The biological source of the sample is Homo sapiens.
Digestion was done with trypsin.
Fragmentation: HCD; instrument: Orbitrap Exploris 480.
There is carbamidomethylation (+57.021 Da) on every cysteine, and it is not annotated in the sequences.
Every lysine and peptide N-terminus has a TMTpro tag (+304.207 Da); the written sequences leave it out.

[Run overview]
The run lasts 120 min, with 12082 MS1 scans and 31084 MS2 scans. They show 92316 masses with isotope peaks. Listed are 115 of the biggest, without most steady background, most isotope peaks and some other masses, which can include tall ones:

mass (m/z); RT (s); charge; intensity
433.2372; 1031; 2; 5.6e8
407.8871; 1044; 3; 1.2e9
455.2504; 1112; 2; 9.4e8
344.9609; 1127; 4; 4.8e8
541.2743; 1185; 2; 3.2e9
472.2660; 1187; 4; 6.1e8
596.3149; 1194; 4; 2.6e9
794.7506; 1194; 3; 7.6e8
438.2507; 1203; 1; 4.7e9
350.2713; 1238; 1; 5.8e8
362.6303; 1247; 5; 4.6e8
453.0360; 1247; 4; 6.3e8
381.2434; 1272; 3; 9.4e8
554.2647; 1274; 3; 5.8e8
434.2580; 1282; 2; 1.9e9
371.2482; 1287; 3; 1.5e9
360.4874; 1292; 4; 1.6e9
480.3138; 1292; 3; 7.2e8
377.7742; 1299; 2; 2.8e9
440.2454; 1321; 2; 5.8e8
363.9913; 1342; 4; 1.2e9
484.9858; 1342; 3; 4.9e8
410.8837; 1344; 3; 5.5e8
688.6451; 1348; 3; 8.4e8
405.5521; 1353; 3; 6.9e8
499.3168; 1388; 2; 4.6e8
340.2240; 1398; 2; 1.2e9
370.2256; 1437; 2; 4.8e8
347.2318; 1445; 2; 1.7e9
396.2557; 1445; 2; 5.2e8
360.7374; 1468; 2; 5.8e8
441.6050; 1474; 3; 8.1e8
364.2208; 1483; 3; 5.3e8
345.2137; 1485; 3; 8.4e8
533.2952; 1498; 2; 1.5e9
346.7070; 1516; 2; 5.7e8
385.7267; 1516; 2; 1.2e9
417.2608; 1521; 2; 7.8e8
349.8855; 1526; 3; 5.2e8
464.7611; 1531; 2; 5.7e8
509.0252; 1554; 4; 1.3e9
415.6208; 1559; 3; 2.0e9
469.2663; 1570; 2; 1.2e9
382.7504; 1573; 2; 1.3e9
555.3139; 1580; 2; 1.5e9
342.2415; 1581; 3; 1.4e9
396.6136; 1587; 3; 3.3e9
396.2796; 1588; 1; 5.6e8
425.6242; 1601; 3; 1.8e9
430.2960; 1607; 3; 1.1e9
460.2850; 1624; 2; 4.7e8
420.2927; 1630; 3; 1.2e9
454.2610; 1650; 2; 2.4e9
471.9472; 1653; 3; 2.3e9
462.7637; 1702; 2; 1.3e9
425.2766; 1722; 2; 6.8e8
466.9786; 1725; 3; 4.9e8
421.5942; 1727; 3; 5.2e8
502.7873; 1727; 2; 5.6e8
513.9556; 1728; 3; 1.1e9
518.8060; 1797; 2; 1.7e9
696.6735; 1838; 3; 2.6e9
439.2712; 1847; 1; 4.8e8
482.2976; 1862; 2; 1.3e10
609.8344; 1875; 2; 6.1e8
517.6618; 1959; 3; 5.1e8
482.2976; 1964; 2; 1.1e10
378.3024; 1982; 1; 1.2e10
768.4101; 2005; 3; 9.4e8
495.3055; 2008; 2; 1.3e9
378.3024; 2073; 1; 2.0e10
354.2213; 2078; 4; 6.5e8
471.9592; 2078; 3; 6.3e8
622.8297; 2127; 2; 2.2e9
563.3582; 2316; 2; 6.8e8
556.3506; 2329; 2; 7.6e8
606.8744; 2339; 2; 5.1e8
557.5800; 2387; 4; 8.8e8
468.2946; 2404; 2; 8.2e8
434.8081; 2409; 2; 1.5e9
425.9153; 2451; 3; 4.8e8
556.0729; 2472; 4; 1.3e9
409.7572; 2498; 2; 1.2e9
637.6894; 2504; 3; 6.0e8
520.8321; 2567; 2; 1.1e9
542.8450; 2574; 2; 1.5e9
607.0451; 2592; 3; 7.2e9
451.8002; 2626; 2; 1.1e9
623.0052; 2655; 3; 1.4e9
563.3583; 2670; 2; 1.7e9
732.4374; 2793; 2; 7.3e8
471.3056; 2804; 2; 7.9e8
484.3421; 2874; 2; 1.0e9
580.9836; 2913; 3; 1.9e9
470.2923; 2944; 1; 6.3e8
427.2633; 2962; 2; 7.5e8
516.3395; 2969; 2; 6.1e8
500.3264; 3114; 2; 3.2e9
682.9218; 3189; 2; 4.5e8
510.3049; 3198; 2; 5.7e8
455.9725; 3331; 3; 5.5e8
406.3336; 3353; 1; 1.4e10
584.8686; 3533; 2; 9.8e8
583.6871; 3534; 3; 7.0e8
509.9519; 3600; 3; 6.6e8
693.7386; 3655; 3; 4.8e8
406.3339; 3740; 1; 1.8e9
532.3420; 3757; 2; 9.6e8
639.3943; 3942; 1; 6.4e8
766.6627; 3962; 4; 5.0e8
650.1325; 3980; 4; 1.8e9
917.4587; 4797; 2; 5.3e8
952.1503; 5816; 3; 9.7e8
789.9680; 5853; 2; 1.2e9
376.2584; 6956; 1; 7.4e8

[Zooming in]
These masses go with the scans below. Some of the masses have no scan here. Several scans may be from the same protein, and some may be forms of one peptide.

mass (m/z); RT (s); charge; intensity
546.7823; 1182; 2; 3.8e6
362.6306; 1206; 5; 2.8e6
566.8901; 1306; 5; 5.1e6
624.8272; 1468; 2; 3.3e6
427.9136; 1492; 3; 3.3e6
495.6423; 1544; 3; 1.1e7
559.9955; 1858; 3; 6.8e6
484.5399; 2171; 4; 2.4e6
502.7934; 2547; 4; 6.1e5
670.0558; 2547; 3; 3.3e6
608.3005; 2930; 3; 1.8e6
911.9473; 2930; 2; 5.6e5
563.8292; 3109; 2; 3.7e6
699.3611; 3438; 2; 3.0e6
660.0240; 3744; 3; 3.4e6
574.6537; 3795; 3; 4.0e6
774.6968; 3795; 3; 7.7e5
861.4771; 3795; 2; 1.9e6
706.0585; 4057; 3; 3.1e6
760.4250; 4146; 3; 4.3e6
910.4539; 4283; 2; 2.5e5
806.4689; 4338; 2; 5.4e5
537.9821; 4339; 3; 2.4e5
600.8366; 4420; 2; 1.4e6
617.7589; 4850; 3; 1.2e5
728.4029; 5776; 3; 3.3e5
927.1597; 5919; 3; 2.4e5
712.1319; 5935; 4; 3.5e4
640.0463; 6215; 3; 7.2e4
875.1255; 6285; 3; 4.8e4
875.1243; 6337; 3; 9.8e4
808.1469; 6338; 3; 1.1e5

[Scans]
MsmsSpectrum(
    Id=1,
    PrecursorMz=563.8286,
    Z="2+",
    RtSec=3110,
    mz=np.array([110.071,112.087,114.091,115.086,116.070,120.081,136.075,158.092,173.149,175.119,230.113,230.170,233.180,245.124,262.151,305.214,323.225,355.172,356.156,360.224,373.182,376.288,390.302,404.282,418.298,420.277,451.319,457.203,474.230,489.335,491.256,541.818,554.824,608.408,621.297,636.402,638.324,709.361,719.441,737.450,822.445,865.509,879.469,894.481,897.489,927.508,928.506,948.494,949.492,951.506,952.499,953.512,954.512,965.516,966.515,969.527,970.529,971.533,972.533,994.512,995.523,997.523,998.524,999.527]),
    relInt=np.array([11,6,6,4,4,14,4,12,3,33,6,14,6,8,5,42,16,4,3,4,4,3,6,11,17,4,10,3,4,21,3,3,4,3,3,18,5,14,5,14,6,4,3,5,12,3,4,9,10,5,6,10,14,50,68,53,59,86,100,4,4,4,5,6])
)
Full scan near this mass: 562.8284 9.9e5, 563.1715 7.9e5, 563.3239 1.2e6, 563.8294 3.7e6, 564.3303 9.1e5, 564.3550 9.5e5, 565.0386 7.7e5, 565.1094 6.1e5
First choice: LAFTQSR (prob. 99%)
Protein: Laminin subunit alpha-4 (LAMA4, Q16363)
Peak labels: 305.214: whole tag; 175.119: y1; 489.335: b2; 636.402: b3; 418.298: b1; 709.361: y6; 120.081: immonium F; 737.450: b4; 158.092: y1-NH3; 245.124: y2-NH3; 390.302: a1; 112.087: immonium R-NH3; 638.324: y5; 719.441: b4-H2O; 262.151: y2; 474.230: y4-NH3; 373.182: y3-NH3; 865.509: b5; 554.824: p-H2O++; 621.297: y5-NH3; 491.256: y4; 608.408: a3

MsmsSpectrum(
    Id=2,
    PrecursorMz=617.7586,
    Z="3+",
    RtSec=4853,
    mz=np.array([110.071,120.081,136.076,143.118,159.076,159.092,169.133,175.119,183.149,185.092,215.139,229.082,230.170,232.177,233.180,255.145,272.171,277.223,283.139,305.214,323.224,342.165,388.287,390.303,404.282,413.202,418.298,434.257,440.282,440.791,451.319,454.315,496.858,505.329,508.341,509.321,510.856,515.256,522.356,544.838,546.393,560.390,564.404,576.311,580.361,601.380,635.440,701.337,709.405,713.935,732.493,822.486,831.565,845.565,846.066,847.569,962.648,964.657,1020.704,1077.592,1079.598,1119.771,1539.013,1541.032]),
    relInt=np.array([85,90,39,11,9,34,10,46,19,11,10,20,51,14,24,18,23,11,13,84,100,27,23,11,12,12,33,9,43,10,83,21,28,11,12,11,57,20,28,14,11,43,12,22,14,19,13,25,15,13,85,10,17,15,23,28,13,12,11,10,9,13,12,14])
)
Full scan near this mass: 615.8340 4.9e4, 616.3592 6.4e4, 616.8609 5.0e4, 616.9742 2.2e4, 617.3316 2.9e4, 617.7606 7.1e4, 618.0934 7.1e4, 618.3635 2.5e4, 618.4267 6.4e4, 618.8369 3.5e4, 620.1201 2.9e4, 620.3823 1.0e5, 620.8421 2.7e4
First choice: LKGIVPLAK (prob. 99%)
Protein: Protein disulfide-isomerase A3 (PDIA3, P30101)
Peak labels: 732.493: y4; 305.214: whole tag; 451.319: y1; 510.856: b4++; 560.390: b5++; 418.298: b1; 522.356: y2; 454.315: b3++; 831.565: y5; 1119.771: b5; 635.440: y3; 1020.704: b4; 390.303: a1; 505.329: y2-NH3

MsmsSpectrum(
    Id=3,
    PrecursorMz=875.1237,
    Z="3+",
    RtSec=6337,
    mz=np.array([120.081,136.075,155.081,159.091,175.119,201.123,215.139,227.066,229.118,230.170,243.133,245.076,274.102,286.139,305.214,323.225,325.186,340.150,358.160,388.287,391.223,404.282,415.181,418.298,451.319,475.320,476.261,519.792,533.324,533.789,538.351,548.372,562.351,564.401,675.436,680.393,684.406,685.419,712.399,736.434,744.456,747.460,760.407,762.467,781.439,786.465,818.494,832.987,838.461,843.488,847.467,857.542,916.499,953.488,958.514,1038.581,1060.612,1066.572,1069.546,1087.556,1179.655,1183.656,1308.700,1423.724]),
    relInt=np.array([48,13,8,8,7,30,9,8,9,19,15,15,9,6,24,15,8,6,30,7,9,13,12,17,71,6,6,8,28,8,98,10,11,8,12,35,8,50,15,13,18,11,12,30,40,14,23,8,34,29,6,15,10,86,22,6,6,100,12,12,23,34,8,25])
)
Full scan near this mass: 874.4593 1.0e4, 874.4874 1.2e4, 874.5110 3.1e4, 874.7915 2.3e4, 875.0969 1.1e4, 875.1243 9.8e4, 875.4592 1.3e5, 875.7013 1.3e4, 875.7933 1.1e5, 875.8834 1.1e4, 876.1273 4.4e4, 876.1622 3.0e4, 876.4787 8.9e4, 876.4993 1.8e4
First choice: LDFTGN[Deamidated]LIEDIEDGTFSK (prob. 99%)
Protein: Mimecan (OGN, P20774)
Peak labels: 1066.572: b7; 538.351: y2; 953.488: b6; 451.319: y1; 685.419: y3; 120.081: immonium F; 781.439: b4; 680.393: b3; 838.461: b5; 201.123: int N[Deamidated]L-CO; 358.160: int IED; 843.488: y5; 533.324: b2; 1423.724: b10; 305.214: whole tag; 1179.655: b8; 958.514: y6; 418.298: b1; 245.076: int ED; 243.133: int IE; 786.465: y4; 415.181: int IEDG; 1087.556: y7; 1069.546: y7-H2O; 215.139: int IE-CO; 274.102: int TGN[Deamidated]; 229.118: int N[Deamidated]L; 1308.700: b9; 227.066: int ED-H2O; 1038.581: a7; 286.139: int GN[Deamidated]L; 340.150: int IED-H2O

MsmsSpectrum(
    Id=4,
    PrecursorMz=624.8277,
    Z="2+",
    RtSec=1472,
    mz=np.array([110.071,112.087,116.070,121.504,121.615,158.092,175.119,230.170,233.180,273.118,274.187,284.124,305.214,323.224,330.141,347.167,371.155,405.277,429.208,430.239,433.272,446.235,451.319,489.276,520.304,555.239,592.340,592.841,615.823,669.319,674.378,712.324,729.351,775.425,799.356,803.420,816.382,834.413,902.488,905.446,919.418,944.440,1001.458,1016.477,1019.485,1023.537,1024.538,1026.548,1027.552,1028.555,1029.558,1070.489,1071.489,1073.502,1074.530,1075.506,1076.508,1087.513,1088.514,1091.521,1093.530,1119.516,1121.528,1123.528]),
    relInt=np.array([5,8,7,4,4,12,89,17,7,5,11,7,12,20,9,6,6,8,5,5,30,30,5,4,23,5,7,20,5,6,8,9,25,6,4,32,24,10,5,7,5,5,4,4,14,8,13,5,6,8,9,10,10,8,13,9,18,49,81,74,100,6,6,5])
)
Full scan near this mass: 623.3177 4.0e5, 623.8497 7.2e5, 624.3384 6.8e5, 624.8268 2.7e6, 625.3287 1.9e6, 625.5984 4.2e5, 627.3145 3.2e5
First choice: QSPGEVGDR (prob. 99%)
Protein: Phostensin (PPP1R18, Q6NYC8)
Peak labels: 175.119: y1; 803.420: b5; 433.272: b1; 446.235: y4; 729.351: y7; 816.382: y8; 520.304: b2; 1074.530: b8; 305.214: whole tag; 158.092: y1-NH3; 330.141: y3-NH3; 712.324: y7-NH3; 405.277: a1; 674.378: b4; 112.087: immonium R-NH3; 284.124: int PGE; 775.425: a5; 371.155: int SPGE; 347.167: y3; 555.239: int PGEVGD; 902.488: b6; 273.118: y2-NH3; 615.823: p-H2O++; 429.208: y4-NH3; 799.356: y8-NH3

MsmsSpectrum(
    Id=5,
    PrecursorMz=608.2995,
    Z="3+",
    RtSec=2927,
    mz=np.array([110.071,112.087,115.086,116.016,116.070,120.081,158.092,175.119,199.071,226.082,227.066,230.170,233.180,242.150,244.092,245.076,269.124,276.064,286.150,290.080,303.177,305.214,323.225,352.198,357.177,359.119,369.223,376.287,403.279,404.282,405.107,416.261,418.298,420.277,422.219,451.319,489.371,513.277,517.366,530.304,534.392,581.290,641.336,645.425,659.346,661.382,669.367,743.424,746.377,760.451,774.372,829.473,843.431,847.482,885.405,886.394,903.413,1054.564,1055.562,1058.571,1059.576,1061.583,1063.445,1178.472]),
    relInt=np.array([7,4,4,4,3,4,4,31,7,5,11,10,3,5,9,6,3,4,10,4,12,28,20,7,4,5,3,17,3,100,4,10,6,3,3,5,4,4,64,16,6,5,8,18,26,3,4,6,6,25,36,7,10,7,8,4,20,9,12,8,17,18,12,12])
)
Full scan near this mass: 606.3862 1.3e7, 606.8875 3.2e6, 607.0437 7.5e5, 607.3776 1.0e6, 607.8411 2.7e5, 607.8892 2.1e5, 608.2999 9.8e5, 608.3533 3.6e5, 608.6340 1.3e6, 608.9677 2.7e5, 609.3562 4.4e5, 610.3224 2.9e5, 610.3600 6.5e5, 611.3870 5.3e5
First choice: VIQDCEDENIQR (prob. 99%)
Protein: Integrin alpha-1 (ITGA1, P56199)
Peak labels: 404.282: b1; 517.366: b2; 774.372: y6; 175.119: y1; 305.214: whole tag; 659.346: y5; 760.451: b4; 903.413: y7; 645.425: b3; 376.287: a1; 530.304: y4; 303.177: y2; 1178.472: y9; 1063.445: y8; 227.066: int ED-H2O; 286.150: y2-NH3; 416.261: y3; 244.092: int QD; 885.405: y7-H2O; 641.336: y5-H2O; 743.424: b4-NH3; 245.076: int ED; 242.150: int IQ; 359.119: int DEN; 276.064: int DC; 513.277: y4-NH3; 405.107: int DCE; 158.092: y1-NH3; 357.177: int IQD; 112.087: immonium R-NH3; 886.394: y7-NH3; 290.080: int CE; 489.371: a2

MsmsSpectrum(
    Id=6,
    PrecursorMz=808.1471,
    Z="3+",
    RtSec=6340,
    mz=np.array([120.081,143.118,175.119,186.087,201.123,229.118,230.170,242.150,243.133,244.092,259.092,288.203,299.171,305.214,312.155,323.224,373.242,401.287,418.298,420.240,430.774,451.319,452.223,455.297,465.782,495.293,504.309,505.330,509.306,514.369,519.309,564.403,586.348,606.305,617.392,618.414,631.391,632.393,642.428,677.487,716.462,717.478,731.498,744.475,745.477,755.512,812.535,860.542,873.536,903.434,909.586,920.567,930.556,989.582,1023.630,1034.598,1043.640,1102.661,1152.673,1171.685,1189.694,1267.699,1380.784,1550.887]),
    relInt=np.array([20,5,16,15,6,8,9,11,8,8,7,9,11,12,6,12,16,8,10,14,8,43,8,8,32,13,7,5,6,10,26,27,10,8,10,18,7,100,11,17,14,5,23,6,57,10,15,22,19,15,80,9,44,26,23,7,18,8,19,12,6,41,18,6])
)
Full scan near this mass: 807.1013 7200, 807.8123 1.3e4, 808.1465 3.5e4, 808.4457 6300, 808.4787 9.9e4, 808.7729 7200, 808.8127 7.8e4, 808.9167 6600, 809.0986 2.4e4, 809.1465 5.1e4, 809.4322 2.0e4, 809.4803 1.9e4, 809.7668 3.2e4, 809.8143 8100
First choice: LSLLEELSLAEN[Deamidated]QLLK (prob. 55%); or LSLLEELSLAENQ[Deamidated]LLK (prob. 40%)
Protein: Mimecan (OGN, P20774)
Peak labels for the leading candidate: 451.319: y1; 564.403: y2; 989.582: b6; 731.498: b4; 860.542: b5; 618.414: b3; 677.487: y3; 305.214: whole tag; 1171.685: b8-H2O; 418.298: b1; 920.567: y5; 1102.661: b7; 1189.694: b8; 505.330: b2

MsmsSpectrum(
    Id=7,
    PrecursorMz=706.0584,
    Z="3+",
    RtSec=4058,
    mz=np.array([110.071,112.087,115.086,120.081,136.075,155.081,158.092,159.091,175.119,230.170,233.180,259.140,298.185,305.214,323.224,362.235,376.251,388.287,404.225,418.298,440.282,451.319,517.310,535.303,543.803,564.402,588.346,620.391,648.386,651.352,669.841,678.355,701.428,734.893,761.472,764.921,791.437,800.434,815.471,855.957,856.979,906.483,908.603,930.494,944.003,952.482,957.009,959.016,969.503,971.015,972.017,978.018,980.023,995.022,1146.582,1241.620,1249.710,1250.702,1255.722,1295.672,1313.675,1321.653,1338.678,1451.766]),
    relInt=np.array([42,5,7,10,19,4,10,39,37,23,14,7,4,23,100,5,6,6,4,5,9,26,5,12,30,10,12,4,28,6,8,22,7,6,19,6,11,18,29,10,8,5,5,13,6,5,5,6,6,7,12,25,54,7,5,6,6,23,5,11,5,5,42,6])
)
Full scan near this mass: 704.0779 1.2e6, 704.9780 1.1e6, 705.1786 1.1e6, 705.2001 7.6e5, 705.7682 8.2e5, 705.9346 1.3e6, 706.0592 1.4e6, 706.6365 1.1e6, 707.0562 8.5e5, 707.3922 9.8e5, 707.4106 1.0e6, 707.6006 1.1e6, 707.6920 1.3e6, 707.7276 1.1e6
First choice: TELLPGDRDNLAIQTR (prob. 99%)
Protein: Insulin-like growth factor-binding protein 7 (IGFBP7, Q16270)
Peak labels: 1338.678: y12-NH3; 175.119: y1; 543.803: y9++; 815.471: y7; 648.386: b3; 305.214: whole tag; 678.355: y12++; 761.472: b4; 800.434: b12++; 930.494: y8; 535.303: b2; 588.346: y5; 791.437: y14++; 855.957: y15++; 158.092: y1-NH3; 856.979: b13++; 669.841: y12-NH3++; 701.428: y6; 259.140: y2-NH3; 764.921: b11++; 651.352: b9++; 1451.766: y13-NH3; 1241.620: y11-NH3; 734.893: y13++; 517.310: y4; 112.087: immonium R-NH3; 620.391: a3; 404.225: y3

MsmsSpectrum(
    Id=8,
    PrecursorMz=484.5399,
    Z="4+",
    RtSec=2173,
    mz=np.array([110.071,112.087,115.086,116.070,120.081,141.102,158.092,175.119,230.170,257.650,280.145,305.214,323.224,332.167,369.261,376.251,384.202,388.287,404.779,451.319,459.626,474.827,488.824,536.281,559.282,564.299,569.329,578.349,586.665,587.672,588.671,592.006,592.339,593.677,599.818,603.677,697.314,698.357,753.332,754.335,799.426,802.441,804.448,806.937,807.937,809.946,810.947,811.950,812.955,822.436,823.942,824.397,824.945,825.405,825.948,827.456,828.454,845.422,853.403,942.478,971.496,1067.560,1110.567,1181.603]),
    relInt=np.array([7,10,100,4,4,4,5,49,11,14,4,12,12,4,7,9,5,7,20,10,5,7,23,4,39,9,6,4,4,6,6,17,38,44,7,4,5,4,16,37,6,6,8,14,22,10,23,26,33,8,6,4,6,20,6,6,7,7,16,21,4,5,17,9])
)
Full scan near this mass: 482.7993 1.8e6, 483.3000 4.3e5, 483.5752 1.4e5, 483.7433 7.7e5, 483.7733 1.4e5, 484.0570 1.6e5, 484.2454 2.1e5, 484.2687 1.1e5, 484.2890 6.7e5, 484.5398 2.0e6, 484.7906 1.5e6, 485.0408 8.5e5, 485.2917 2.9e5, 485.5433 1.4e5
First choice: KAPAPFRPASER (prob. 90%)
Protein: 182 kDa tankyrase-1-binding protein (TNKS1BP1, Q9C0C2)
Peak labels: 175.119: y1; 559.282: y5; 488.824: b4++; 942.478: y8-NH3; 404.779: b2++; 1110.567: y10-NH3; 305.214: whole tag; 112.087: immonium R-NH3; 564.299: y10++; 1181.603: y11-NH3; 369.261: b1++; 599.818: y11++; 845.422: y7-NH3; 459.626: b7+++; 158.092: y1-NH3; 698.357: y6-NH3; 120.081: immonium F; 280.145: y5++

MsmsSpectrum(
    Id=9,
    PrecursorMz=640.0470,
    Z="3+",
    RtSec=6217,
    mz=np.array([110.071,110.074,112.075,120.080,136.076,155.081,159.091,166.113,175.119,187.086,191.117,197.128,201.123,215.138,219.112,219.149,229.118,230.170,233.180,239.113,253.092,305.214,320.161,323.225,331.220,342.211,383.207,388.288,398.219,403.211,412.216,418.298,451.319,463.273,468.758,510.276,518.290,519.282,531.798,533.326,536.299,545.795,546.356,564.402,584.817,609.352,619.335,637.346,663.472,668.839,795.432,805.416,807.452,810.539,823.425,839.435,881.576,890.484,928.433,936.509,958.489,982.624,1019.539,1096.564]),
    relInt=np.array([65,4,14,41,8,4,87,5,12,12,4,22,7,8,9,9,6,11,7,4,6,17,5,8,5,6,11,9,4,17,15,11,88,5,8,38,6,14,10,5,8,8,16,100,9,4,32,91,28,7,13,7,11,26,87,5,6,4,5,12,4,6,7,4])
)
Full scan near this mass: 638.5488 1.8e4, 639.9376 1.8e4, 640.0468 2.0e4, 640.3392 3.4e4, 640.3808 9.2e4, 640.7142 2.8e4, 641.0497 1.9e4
First choice: GSSTWLTAFVLK (prob. 99%)
Protein: Complement C4-B (C4B, P0C0L5)
Peak labels: 564.402: y2; 637.346: b4; 451.319: y1; 159.091: immonium W; 823.425: b5; 120.080: immonium F; 619.335: b4-H2O; 663.472: y3; 810.539: y4; 197.128: int LT-H2O; 305.214: whole tag; 795.432: a5; 936.509: b6; 219.112: int AF; 536.299: b3; 215.138: int LT; 805.416: b5-H2O; 1019.539: b7-H2O; 518.290: b3-H2O; 982.624: y6; 881.576: y5; 320.161: int TAF; 191.117: int AF-CO; 609.352: a4

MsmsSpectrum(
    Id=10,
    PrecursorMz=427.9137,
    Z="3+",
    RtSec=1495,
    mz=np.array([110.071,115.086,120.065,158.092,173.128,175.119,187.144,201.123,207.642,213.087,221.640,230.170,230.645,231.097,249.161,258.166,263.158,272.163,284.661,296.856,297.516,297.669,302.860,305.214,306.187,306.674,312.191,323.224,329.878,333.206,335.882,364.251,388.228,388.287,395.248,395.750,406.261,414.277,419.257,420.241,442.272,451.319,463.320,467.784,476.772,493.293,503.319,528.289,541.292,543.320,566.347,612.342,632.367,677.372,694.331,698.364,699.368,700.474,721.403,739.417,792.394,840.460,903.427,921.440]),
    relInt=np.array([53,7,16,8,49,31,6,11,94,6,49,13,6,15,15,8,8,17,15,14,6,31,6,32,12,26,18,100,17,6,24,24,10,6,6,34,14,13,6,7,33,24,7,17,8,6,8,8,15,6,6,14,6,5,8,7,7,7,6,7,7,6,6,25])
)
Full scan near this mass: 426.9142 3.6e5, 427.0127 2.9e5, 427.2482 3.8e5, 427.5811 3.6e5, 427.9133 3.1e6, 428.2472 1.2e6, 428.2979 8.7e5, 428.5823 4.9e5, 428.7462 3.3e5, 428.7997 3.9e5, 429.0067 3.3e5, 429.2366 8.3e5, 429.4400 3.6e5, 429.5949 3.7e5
First choice: not identified

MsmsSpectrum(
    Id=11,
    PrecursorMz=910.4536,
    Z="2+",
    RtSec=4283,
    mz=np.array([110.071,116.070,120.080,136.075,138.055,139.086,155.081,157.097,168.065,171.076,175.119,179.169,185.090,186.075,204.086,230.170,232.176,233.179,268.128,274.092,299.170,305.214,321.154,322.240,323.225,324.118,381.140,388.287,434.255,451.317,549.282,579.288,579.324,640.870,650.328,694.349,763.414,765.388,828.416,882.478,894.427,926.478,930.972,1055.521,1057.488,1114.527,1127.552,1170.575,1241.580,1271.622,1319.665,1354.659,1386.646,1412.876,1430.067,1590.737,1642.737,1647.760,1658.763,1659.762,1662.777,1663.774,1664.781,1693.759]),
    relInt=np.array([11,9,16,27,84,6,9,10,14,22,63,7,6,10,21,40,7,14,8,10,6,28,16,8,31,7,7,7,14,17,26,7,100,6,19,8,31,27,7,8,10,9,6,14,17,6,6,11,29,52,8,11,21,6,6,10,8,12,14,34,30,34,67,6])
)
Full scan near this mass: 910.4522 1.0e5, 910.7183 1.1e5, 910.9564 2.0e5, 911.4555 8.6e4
First choice: EDTIYEADLQYR (prob. 99%)
Protein: Integrin alpha-1 (ITGA1, P56199)
Peak labels: 579.324: y4; 175.119: y1; 1271.622: y10; 763.414: b4; 1241.580: b8; 305.214: whole tag; 765.388: y6; 136.075: immonium Y; 549.282: b2; 1386.646: y11; 650.328: b3; 1057.488: y8; 321.154: y2-NH3; 434.255: b1; 1055.521: b6; 1170.575: y9; 1354.659: b9; 894.427: y7; 926.478: b5; 694.349: y5

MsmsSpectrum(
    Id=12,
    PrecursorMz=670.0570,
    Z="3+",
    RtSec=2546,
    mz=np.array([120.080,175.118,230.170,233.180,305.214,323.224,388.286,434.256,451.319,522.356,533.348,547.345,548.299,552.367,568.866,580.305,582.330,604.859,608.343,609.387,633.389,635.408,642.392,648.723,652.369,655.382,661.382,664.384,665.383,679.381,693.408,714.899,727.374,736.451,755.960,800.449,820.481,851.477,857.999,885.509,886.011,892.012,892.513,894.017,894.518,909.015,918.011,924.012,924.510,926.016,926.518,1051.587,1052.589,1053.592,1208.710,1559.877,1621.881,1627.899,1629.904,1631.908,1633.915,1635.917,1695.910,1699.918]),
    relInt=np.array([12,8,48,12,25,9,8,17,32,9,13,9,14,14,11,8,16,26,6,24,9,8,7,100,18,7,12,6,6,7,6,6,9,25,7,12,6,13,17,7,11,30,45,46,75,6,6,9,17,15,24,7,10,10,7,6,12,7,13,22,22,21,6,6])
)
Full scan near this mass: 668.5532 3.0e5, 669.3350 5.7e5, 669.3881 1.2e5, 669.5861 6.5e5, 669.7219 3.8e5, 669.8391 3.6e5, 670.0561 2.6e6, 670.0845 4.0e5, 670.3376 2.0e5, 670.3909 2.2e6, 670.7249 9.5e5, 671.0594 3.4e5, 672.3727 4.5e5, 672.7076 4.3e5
First choice: ENLKDTM[Oxidation]TK (prob. 99%)
Protein: CD151 antigen (CD151, P48509)
Peak labels: 648.723: p-CH4SO+++; 451.319: y1; 604.859: b5++; 736.451: y4-CH4SO; 305.214: whole tag; 434.256: b1; 552.367: y2; 548.299: b2; 851.477: y5-CH4SO; 661.382: b3; 800.449: y4; 547.345: b4++; 633.389: a3; 635.408: y3-CH4SO; 1208.710: b5; 655.382: b6++; 665.383: y6-H2O++; 664.384: p-NH3+++

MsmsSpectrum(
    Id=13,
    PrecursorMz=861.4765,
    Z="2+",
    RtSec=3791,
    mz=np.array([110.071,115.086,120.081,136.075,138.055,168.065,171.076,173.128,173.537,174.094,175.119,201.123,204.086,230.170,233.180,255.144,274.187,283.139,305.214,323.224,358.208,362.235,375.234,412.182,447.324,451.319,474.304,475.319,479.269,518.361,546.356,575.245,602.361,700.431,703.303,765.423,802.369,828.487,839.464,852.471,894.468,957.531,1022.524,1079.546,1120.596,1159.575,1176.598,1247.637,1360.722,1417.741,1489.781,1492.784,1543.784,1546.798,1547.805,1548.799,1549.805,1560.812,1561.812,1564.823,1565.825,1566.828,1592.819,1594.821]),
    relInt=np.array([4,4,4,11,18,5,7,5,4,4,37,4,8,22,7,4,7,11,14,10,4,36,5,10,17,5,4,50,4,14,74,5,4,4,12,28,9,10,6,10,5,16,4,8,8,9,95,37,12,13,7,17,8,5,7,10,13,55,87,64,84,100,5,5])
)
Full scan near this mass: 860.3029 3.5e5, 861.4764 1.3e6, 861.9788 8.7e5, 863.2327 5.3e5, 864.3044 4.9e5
First choice: GLAPGQEYQVTVR (prob. 99%)
Protein: Tenascin-X (TNXB, P22105)
Peak labels: 1176.598: y10; 546.356: b3; 475.319: b2; 175.119: y1; 1247.637: y11; 362.235: b1; 765.423: y6; 447.324: a2; 957.531: b7; 518.361: a3; 305.214: whole tag; 1360.722: y12; 703.303: int PGQEYQ; 136.075: immonium Y; 283.139: int PGQ; 852.471: p-H2O++; 828.487: b6; 412.182: int PGQE; 1159.575: y10-NH3; 1079.546: y9; 1120.596: b8; 274.187: y2; 894.468: y7; 575.245: int PGQEY; 173.128: int VT-CO; 375.234: y3; 602.361: y5; 474.304: y4; 201.123: int VT; 700.431: b5; 1022.524: y8; 358.208: y3-NH3

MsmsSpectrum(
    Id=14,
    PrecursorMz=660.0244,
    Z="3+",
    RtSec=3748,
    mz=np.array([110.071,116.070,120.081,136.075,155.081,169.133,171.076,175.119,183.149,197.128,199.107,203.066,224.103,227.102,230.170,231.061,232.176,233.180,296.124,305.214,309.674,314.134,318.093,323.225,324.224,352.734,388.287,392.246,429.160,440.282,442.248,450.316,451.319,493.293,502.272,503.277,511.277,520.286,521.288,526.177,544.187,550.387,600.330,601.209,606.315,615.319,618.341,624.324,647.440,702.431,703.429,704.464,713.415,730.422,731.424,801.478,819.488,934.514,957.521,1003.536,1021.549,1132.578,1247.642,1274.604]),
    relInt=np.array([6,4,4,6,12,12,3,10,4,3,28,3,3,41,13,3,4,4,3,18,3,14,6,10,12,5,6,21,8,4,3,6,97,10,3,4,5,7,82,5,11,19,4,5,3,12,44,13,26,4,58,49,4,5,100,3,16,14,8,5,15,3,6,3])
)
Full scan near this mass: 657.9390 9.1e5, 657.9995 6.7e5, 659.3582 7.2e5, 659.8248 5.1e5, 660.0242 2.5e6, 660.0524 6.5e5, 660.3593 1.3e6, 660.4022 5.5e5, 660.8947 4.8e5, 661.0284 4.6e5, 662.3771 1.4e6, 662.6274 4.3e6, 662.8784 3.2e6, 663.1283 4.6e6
First choice: SEPIPESN[Deamidated]DGPVK (prob. 99%)
Protein: Protein disulfide-isomerase A3 (PDIA3, P30101)
Peak labels: 731.424: b4; 451.319: y1; 521.288: b2; 703.429: a4; 704.464: y4; 618.341: b3; 227.102: int EP; 199.107: int EP-CO; 647.440: y3; 392.246: b1; 550.387: y2; 305.214: whole tag; 819.488: y5; 1021.549: y7; 314.134: int PES; 934.514: y6; 624.324: y9++; 155.081: int GP; 324.224: y3++; 169.133: int PV-CO; 615.319: y9-H2O++; 544.187: int PESN[Deamidated]D; 493.293: a2; 429.160: int PESN[Deamidated]; 957.521: b6; 318.093: int SN[Deamidated]D; 1247.642: y9; 601.209: int PESN[Deamidated]DG; 352.734: y4++; 511.277: y7++; 1003.536: y7-H2O; 503.277: b2-H2O; 713.415: b4-H2O; 600.330: b3-H2O; 1132.578: y8-H2O; 1274.604: b9; 203.066: int SN[Deamidated]; 231.061: int N[Deamidated]D; 296.124: int PES-H2O; 502.272: y7-H2O++; 801.478: y5-H2O; 197.128: int PV

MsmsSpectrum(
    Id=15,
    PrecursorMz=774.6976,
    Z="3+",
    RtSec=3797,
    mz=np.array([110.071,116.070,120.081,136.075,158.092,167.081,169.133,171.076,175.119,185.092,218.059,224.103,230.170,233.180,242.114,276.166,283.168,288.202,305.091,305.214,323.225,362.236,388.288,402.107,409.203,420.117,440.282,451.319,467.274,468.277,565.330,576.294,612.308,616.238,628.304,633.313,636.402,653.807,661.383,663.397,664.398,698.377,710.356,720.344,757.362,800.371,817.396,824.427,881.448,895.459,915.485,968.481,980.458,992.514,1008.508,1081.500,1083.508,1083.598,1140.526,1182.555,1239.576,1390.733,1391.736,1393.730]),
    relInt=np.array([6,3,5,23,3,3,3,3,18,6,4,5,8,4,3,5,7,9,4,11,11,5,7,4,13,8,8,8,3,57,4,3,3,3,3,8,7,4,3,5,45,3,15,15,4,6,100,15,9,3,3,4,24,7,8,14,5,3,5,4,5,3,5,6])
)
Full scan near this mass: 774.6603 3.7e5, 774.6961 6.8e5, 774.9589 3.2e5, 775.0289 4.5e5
First choice: YPVCGSDGTTYPSGCQLR (prob. 99%)
Protein: Insulin-like growth factor-binding protein 7 (IGFBP7, Q16270)
Peak labels: 817.396: y7; 468.277: b1; 664.398: b3; 980.458: y8; 136.075: immonium Y; 175.119: y1; 824.427: b4; 720.344: y6; 1081.500: y9; 409.203: y7++; 305.214: whole tag; 881.448: b5; 288.202: y2; 440.282: a1; 420.117: int CGSD; 633.313: y5; 636.402: a3; 185.092: int PS; 800.371: y7-NH3; 1239.576: y11; 1140.526: b8; 1083.508: b7; 224.103: int PSG-H2O; 968.481: b6; 305.091: int CGS; 218.059: int CG; 565.330: b2; 1182.555: y10; 576.294: y4; 158.092: y1-NH3; 616.238: int PVCGSD; 167.081: int PS-H2O; 242.114: int PSG

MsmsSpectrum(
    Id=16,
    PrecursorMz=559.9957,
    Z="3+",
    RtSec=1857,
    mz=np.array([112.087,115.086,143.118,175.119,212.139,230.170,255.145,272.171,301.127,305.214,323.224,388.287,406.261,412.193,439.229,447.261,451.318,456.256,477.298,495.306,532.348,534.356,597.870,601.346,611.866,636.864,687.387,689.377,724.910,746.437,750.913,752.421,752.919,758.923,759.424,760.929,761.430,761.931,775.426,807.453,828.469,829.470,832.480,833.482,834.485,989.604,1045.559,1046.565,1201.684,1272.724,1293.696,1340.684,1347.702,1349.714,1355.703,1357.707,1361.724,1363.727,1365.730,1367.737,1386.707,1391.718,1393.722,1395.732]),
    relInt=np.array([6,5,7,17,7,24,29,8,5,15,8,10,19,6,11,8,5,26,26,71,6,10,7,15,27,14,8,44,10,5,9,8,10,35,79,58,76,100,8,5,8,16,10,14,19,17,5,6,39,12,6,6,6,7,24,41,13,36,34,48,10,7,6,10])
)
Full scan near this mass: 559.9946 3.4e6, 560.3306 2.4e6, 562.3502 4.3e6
First choice: TAPDTKPSPR (prob. 99%)
Protein: Tenascin-X (TNXB, P22105)
Peak labels: 495.306: y6++; 689.377: b4; 1201.684: y8; 255.145: y2-NH3; 611.866: b6++; 456.256: y4; 477.298: b2; 406.261: b1; 175.119: y1; 989.604: y6; 305.214: whole tag; 601.346: y8++; 636.864: y9++; 1272.724: y9; 439.229: y4-NH3; 272.171: y2; 112.087: immonium R-NH3; 746.437: int PDTK

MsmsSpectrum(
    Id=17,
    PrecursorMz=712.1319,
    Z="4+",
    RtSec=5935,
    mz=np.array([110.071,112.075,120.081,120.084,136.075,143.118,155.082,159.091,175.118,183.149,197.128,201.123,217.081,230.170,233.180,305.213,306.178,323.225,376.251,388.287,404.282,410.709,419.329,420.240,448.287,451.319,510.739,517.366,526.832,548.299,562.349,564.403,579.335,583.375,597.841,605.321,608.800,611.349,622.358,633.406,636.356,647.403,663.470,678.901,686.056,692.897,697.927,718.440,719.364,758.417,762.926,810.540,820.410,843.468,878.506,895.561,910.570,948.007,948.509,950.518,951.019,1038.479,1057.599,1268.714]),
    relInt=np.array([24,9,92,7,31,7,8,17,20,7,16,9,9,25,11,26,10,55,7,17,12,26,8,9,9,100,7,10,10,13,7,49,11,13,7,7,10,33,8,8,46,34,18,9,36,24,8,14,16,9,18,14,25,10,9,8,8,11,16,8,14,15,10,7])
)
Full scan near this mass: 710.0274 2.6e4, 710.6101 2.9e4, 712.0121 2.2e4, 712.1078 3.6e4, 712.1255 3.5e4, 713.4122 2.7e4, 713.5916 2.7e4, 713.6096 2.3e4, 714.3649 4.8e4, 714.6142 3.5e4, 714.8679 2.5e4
First choice: VIHLQFN[Deamidated]NIASITDDTFCK (prob. 80%); or VIHLQFNN[Deamidated]IASITDDTFCK (prob. 15%)
Protein: Mimecan (OGN, P20774)
Peak labels for the leading candidate: 451.319: y1; 120.081: immonium F; 636.356: b8++; 611.349: y2; 305.213: whole tag; 692.897: b9++; 110.071: immonium H; 762.926: b11-H2O++; 404.282: b1; 579.335: b7++; 517.366: b2; 306.178: y2++; 758.417: y3; 448.287: b5++; 895.561: b5

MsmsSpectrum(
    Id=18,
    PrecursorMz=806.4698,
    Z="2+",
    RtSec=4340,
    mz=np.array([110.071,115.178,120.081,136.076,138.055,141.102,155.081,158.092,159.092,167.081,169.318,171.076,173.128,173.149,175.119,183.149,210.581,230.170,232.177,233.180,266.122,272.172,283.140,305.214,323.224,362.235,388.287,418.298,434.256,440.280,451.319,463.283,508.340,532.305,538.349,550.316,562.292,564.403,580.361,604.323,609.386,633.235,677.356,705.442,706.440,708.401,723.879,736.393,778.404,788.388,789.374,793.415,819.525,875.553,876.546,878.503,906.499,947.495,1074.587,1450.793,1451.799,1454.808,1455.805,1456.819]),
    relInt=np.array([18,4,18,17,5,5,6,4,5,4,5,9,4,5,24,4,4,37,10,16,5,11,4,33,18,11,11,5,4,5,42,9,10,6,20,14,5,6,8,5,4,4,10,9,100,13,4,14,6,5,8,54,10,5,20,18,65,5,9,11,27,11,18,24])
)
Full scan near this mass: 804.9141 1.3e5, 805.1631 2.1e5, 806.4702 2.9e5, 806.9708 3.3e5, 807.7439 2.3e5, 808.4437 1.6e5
First choice: GTSWGLPASK (prob. 99%)
Protein: Tenascin-X (TNXB, P22105)
Peak labels: 706.440: y4; 906.499: b6; 793.415: b5; 451.319: y1; 305.214: whole tag; 538.349: y2; 876.546: y6; 878.503: a6; 550.316: b3; 736.393: b4; 708.401: a4; 362.235: b1; 819.525: y5; 1074.587: b8; 463.283: b2; 532.305: b3-H2O; 159.092: immonium W; 609.386: y3

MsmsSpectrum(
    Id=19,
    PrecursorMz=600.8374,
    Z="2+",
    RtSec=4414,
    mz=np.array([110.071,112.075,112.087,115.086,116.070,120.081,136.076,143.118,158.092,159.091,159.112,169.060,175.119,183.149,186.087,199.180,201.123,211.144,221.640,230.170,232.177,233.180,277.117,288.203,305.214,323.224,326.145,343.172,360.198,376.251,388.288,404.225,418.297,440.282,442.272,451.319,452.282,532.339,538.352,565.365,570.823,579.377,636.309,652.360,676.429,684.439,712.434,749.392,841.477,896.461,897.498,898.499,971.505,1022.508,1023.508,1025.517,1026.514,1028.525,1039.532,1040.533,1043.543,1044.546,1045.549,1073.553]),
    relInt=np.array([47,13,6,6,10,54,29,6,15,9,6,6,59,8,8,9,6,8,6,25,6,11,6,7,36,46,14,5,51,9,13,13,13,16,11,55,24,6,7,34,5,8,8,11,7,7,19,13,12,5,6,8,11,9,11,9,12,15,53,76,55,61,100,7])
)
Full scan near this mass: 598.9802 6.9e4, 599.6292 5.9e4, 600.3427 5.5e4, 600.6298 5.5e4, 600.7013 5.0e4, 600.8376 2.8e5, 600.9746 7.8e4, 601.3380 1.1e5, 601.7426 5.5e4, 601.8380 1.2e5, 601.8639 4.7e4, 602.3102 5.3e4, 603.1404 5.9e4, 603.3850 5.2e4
First choice: FLFEGQR (prob. 99%)
Protein: Small ubiquitin-related modifier 1 (SUMO1, P63165) (or a close relative)
Peak labels: 175.119: y1; 120.081: immonium F; 360.198: y3; 305.214: whole tag; 565.365: b2; 452.282: b1; 712.434: b3; 158.092: y1-NH3; 749.392: y6; 841.477: b4; 636.309: y5; 898.499: b5; 684.439: a3; 112.087: immonium R-NH3; 343.172: y3-NH3

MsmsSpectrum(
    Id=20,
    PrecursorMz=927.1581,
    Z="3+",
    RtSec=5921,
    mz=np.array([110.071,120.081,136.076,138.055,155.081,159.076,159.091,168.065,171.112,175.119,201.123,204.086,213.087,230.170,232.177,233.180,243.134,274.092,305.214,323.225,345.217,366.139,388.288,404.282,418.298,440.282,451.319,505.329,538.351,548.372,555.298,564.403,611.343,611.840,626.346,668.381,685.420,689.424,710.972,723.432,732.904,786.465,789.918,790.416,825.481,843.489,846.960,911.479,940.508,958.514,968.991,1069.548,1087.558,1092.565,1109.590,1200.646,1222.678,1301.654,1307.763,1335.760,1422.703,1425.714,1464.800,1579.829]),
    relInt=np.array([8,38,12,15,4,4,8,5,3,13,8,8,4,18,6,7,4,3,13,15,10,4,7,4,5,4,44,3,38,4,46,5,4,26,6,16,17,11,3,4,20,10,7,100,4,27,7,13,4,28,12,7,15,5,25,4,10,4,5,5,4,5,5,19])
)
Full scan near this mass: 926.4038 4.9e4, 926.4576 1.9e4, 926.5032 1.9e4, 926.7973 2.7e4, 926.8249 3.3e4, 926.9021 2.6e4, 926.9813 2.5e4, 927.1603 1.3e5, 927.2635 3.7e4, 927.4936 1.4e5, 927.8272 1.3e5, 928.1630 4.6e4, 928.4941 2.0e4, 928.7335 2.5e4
Relative to scan 3, the neutral mass is about 156.10 Da heavier. Shared peaks include that scan's y1, y2, y3, y4, y5, y6 and y7. Moved by the same mass: that scan's b2 to 689.424 (b3 here), b6 to 1109.590 (b7 here), b7 to 1222.678 (b8 here), b8 to 1335.760 (b9 here), b9 to 1464.800 (b10 here).
First choice: RLDFTGN[Deamidated]LIEDIEDGTFSK (prob. 95%)
Protein: Mimecan (OGN, P20774)
Peak labels: 790.416: b11++; 555.298: b7++; 451.319: y1; 120.081: immonium F; 538.351: y2; 958.514: y6; 843.489: y5; 611.840: b8++; 1109.590: b7; 732.904: b10++; 1579.829: b11; 685.420: y3; 668.381: b9++; 1087.558: y7; 911.479: b13++; 305.214: whole tag; 968.991: b14++; 689.424: b3; 786.465: y4; 1222.678: b8; 345.217: b3++; 1069.548: y7-H2O; 846.960: b12++; 1464.800: b10; 1307.763: a9; 1335.760: b9; 1092.565: b7-NH3; 243.134: int IE; 940.508: y6-H2O; 1200.646: y8; 159.076: int TG; 825.481: y5-H2O

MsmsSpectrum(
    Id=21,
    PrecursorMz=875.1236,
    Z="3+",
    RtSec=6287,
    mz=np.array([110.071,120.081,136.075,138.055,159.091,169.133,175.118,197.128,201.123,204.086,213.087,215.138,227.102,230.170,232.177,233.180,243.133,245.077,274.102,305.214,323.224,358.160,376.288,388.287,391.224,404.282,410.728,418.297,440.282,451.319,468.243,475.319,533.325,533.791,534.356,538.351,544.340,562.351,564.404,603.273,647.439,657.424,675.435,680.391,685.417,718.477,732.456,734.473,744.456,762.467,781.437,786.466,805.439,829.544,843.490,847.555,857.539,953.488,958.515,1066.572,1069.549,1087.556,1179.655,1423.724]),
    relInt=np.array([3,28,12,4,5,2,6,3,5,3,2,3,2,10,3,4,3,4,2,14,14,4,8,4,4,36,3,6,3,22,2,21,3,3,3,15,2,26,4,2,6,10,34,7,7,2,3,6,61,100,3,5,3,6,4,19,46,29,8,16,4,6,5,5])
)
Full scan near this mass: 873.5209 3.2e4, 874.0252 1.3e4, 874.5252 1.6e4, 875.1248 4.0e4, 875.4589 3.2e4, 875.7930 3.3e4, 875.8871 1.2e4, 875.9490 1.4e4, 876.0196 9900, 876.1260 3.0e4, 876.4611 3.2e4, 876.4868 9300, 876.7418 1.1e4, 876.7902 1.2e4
The same precursor as scan 3. Recurring here: that scan's b10, y1, y2, y3, y4, y5, y6 and y7.
First choice: LDFTGN[Deamidated]LIEDIEDGTFSK (prob. 98%)
Protein: Mimecan (OGN, P20774)
Peak labels: 953.488: b6; 120.081: immonium F; 451.319: y1; 1066.572: b7; 538.351: y2; 305.214: whole tag; 958.515: y6; 680.391: b3; 685.417: y3; 418.297: b1; 1087.556: y7; 786.466: y4; 1423.724: b10; 1179.655: b8; 843.490: y5; 358.160: int IED; 1069.549: y7-H2O; 533.325: b2; 781.437: b4; 274.102: int TGN[Deamidated]

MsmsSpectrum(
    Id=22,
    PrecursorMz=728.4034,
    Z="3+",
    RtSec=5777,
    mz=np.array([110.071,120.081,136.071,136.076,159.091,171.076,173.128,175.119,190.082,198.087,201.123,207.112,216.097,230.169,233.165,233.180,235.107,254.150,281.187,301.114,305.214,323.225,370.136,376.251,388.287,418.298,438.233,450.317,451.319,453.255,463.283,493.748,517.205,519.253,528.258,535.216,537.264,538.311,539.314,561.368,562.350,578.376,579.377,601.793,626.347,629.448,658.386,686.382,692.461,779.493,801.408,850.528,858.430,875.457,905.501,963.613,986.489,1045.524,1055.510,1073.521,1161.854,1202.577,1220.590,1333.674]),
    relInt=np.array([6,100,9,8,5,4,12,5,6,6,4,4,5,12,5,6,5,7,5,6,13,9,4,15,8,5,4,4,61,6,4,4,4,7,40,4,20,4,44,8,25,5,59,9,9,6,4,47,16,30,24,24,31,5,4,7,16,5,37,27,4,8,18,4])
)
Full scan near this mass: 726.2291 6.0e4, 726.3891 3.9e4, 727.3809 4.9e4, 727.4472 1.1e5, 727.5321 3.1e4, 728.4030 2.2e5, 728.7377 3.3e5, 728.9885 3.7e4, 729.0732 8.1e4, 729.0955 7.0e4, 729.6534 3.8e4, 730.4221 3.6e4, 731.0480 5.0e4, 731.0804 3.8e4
First choice: AYFN[Deamidated]GQSFIASIQK (prob. 99%)
Protein: Laminin subunit alpha-4 (LAMA4, Q16363)
Peak labels: 120.081: immonium F; 451.319: y1; 579.377: y2; 686.382: b3; 539.314: b2; 1055.510: b7-H2O; 858.430: b5; 779.493: y4; 1073.521: b7; 562.350: y2-NH3; 850.528: y5; 801.408: b4; 1220.590: b8; 692.461: y3; 986.489: b6; 376.251: b1; 305.214: whole tag; 173.128: int SI-CO; 561.368: y2-H2O; 136.076: immonium Y; 1202.577: b8-H2O; 963.613: y6; 301.114: int N[Deamidated]GQ; 198.087: int QS-H2O; 216.097: int QS; 1045.524: a7; 235.107: int SF; 658.386: a3; 1333.674: b9; 207.112: int SF-CO; 201.123: int SI

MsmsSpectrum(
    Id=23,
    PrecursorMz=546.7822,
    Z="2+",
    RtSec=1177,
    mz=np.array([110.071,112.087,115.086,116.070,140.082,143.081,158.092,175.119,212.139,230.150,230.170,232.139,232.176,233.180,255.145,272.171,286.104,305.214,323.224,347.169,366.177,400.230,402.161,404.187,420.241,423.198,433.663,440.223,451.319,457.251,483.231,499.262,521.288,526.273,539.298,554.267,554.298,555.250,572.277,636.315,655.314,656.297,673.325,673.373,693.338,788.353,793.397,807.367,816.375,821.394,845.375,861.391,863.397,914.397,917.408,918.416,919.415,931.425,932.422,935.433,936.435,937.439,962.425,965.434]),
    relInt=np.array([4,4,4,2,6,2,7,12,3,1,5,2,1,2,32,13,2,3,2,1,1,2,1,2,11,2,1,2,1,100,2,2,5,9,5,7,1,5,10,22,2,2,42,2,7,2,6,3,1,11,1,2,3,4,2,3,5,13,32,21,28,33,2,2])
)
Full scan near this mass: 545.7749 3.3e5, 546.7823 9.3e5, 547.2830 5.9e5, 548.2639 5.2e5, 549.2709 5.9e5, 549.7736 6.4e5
First choice: DTDGQPR (prob. 99%)
Protein: Tenascin-X (TNXB, P22105)
Peak labels: 457.251: y4; 673.325: y6; 255.145: y2-NH3; 636.315: b3; 272.171: y2; 175.119: y1; 420.241: b1; 821.394: b5; 572.277: y5; 158.092: y1-NH3; 554.267: y5-H2O; 693.338: b4; 793.397: a5; 521.288: b2; 555.250: y5-NH3; 112.087: immonium R-NH3; 305.214: whole tag; 656.297: y6-NH3; 440.223: y4-NH3; 400.230: y3; 655.314: y6-H2O; 402.161: int TDGQ

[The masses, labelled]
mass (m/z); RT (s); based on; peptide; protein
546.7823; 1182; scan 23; DTDGQPR; TNXB
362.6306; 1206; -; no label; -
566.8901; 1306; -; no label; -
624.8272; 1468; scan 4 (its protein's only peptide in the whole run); QSPGEVGDR; PPP1R18 (rests on one peptide)
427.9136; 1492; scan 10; no label; -
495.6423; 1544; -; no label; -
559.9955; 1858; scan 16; TAPDTKPSPR; TNXB
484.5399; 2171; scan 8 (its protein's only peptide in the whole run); KAPAPFRPASER; TNKS1BP1 (rests on one peptide)
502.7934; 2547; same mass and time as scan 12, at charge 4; ENLKDTM[Oxidation]TK; CD151
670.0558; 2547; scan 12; ENLKDTM[Oxidation]TK; CD151
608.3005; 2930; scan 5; VIQDCEDENIQR; ITGA1
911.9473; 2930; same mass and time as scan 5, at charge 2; VIQDCEDENIQR; ITGA1
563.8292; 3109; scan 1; LAFTQSR; LAMA4
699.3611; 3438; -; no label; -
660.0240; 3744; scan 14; SEPIPESN[Deamidated]DGPVK; PDIA3
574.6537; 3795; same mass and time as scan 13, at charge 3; GLAPGQEYQVTVR; TNXB
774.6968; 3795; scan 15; YPVCGSDGTTYPSGCQLR; IGFBP7
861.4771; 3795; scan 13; GLAPGQEYQVTVR; TNXB
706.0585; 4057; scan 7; TELLPGDRDNLAIQTR; IGFBP7
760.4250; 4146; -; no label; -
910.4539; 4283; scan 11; EDTIYEADLQYR; ITGA1
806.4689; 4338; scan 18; GTSWGLPASK; TNXB
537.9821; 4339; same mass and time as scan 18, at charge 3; GTSWGLPASK; TNXB
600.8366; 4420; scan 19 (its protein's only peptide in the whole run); FLFEGQR; SUMO1 (or a close relative) (rests on one peptide)
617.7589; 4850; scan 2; LKGIVPLAK; PDIA3
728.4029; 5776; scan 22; AYFN[Deamidated]GQSFIASIQK; LAMA4
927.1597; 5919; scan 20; RLDFTGN[Deamidated]LIEDIEDGTFSK; OGN
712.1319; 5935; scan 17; VIHLQFN[Deamidated]NIASITDDTFCK (site uncertain); OGN
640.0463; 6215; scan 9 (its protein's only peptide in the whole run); GSSTWLTAFVLK; C4B (rests on one peptide)
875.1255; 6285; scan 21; LDFTGN[Deamidated]LIEDIEDGTFSK; OGN
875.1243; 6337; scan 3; LDFTGN[Deamidated]LIEDIEDGTFSK; OGN
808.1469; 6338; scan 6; LSLLEELSLAEN[Deamidated]QLLK (site uncertain); OGN

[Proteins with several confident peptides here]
- Scans 1 and 22: 2 peptides of Laminin subunit alpha-4 (LAMA4, Q16363). These scans cover residues 1040-1046 and 1237-1250 of its 1823 residues.
- Scans 2 and 14: 2 peptides of Protein disulfide-isomerase A3 (PDIA3, P30101). These scans cover residues 74-82 and 367-379 of its 505 residues.
- Scans 3, 6, 17, 20 and 21: 4 peptides of Mimecan (OGN, P20774). These scans cover residues 147-181 and 238-256 of its 298 residues.
- Scans 5 and 11: 2 peptides of Integrin alpha-1 (ITGA1, P56199). These scans cover residues 293-304 and 712-723 of its 1179 residues.
- Scans 7 and 15: 2 peptides of Insulin-like growth factor-binding protein 7 (IGFBP7, Q16270). These scans cover residues 117-134 and 206-221 of its 282 residues.
- Scans 13, 16, 18 and 23: 4 peptides of Tenascin-X (TNXB, P22105). These scans cover residues 809-821, 825-834, 3348-3357 and 3485-3491 of its 4244 residues.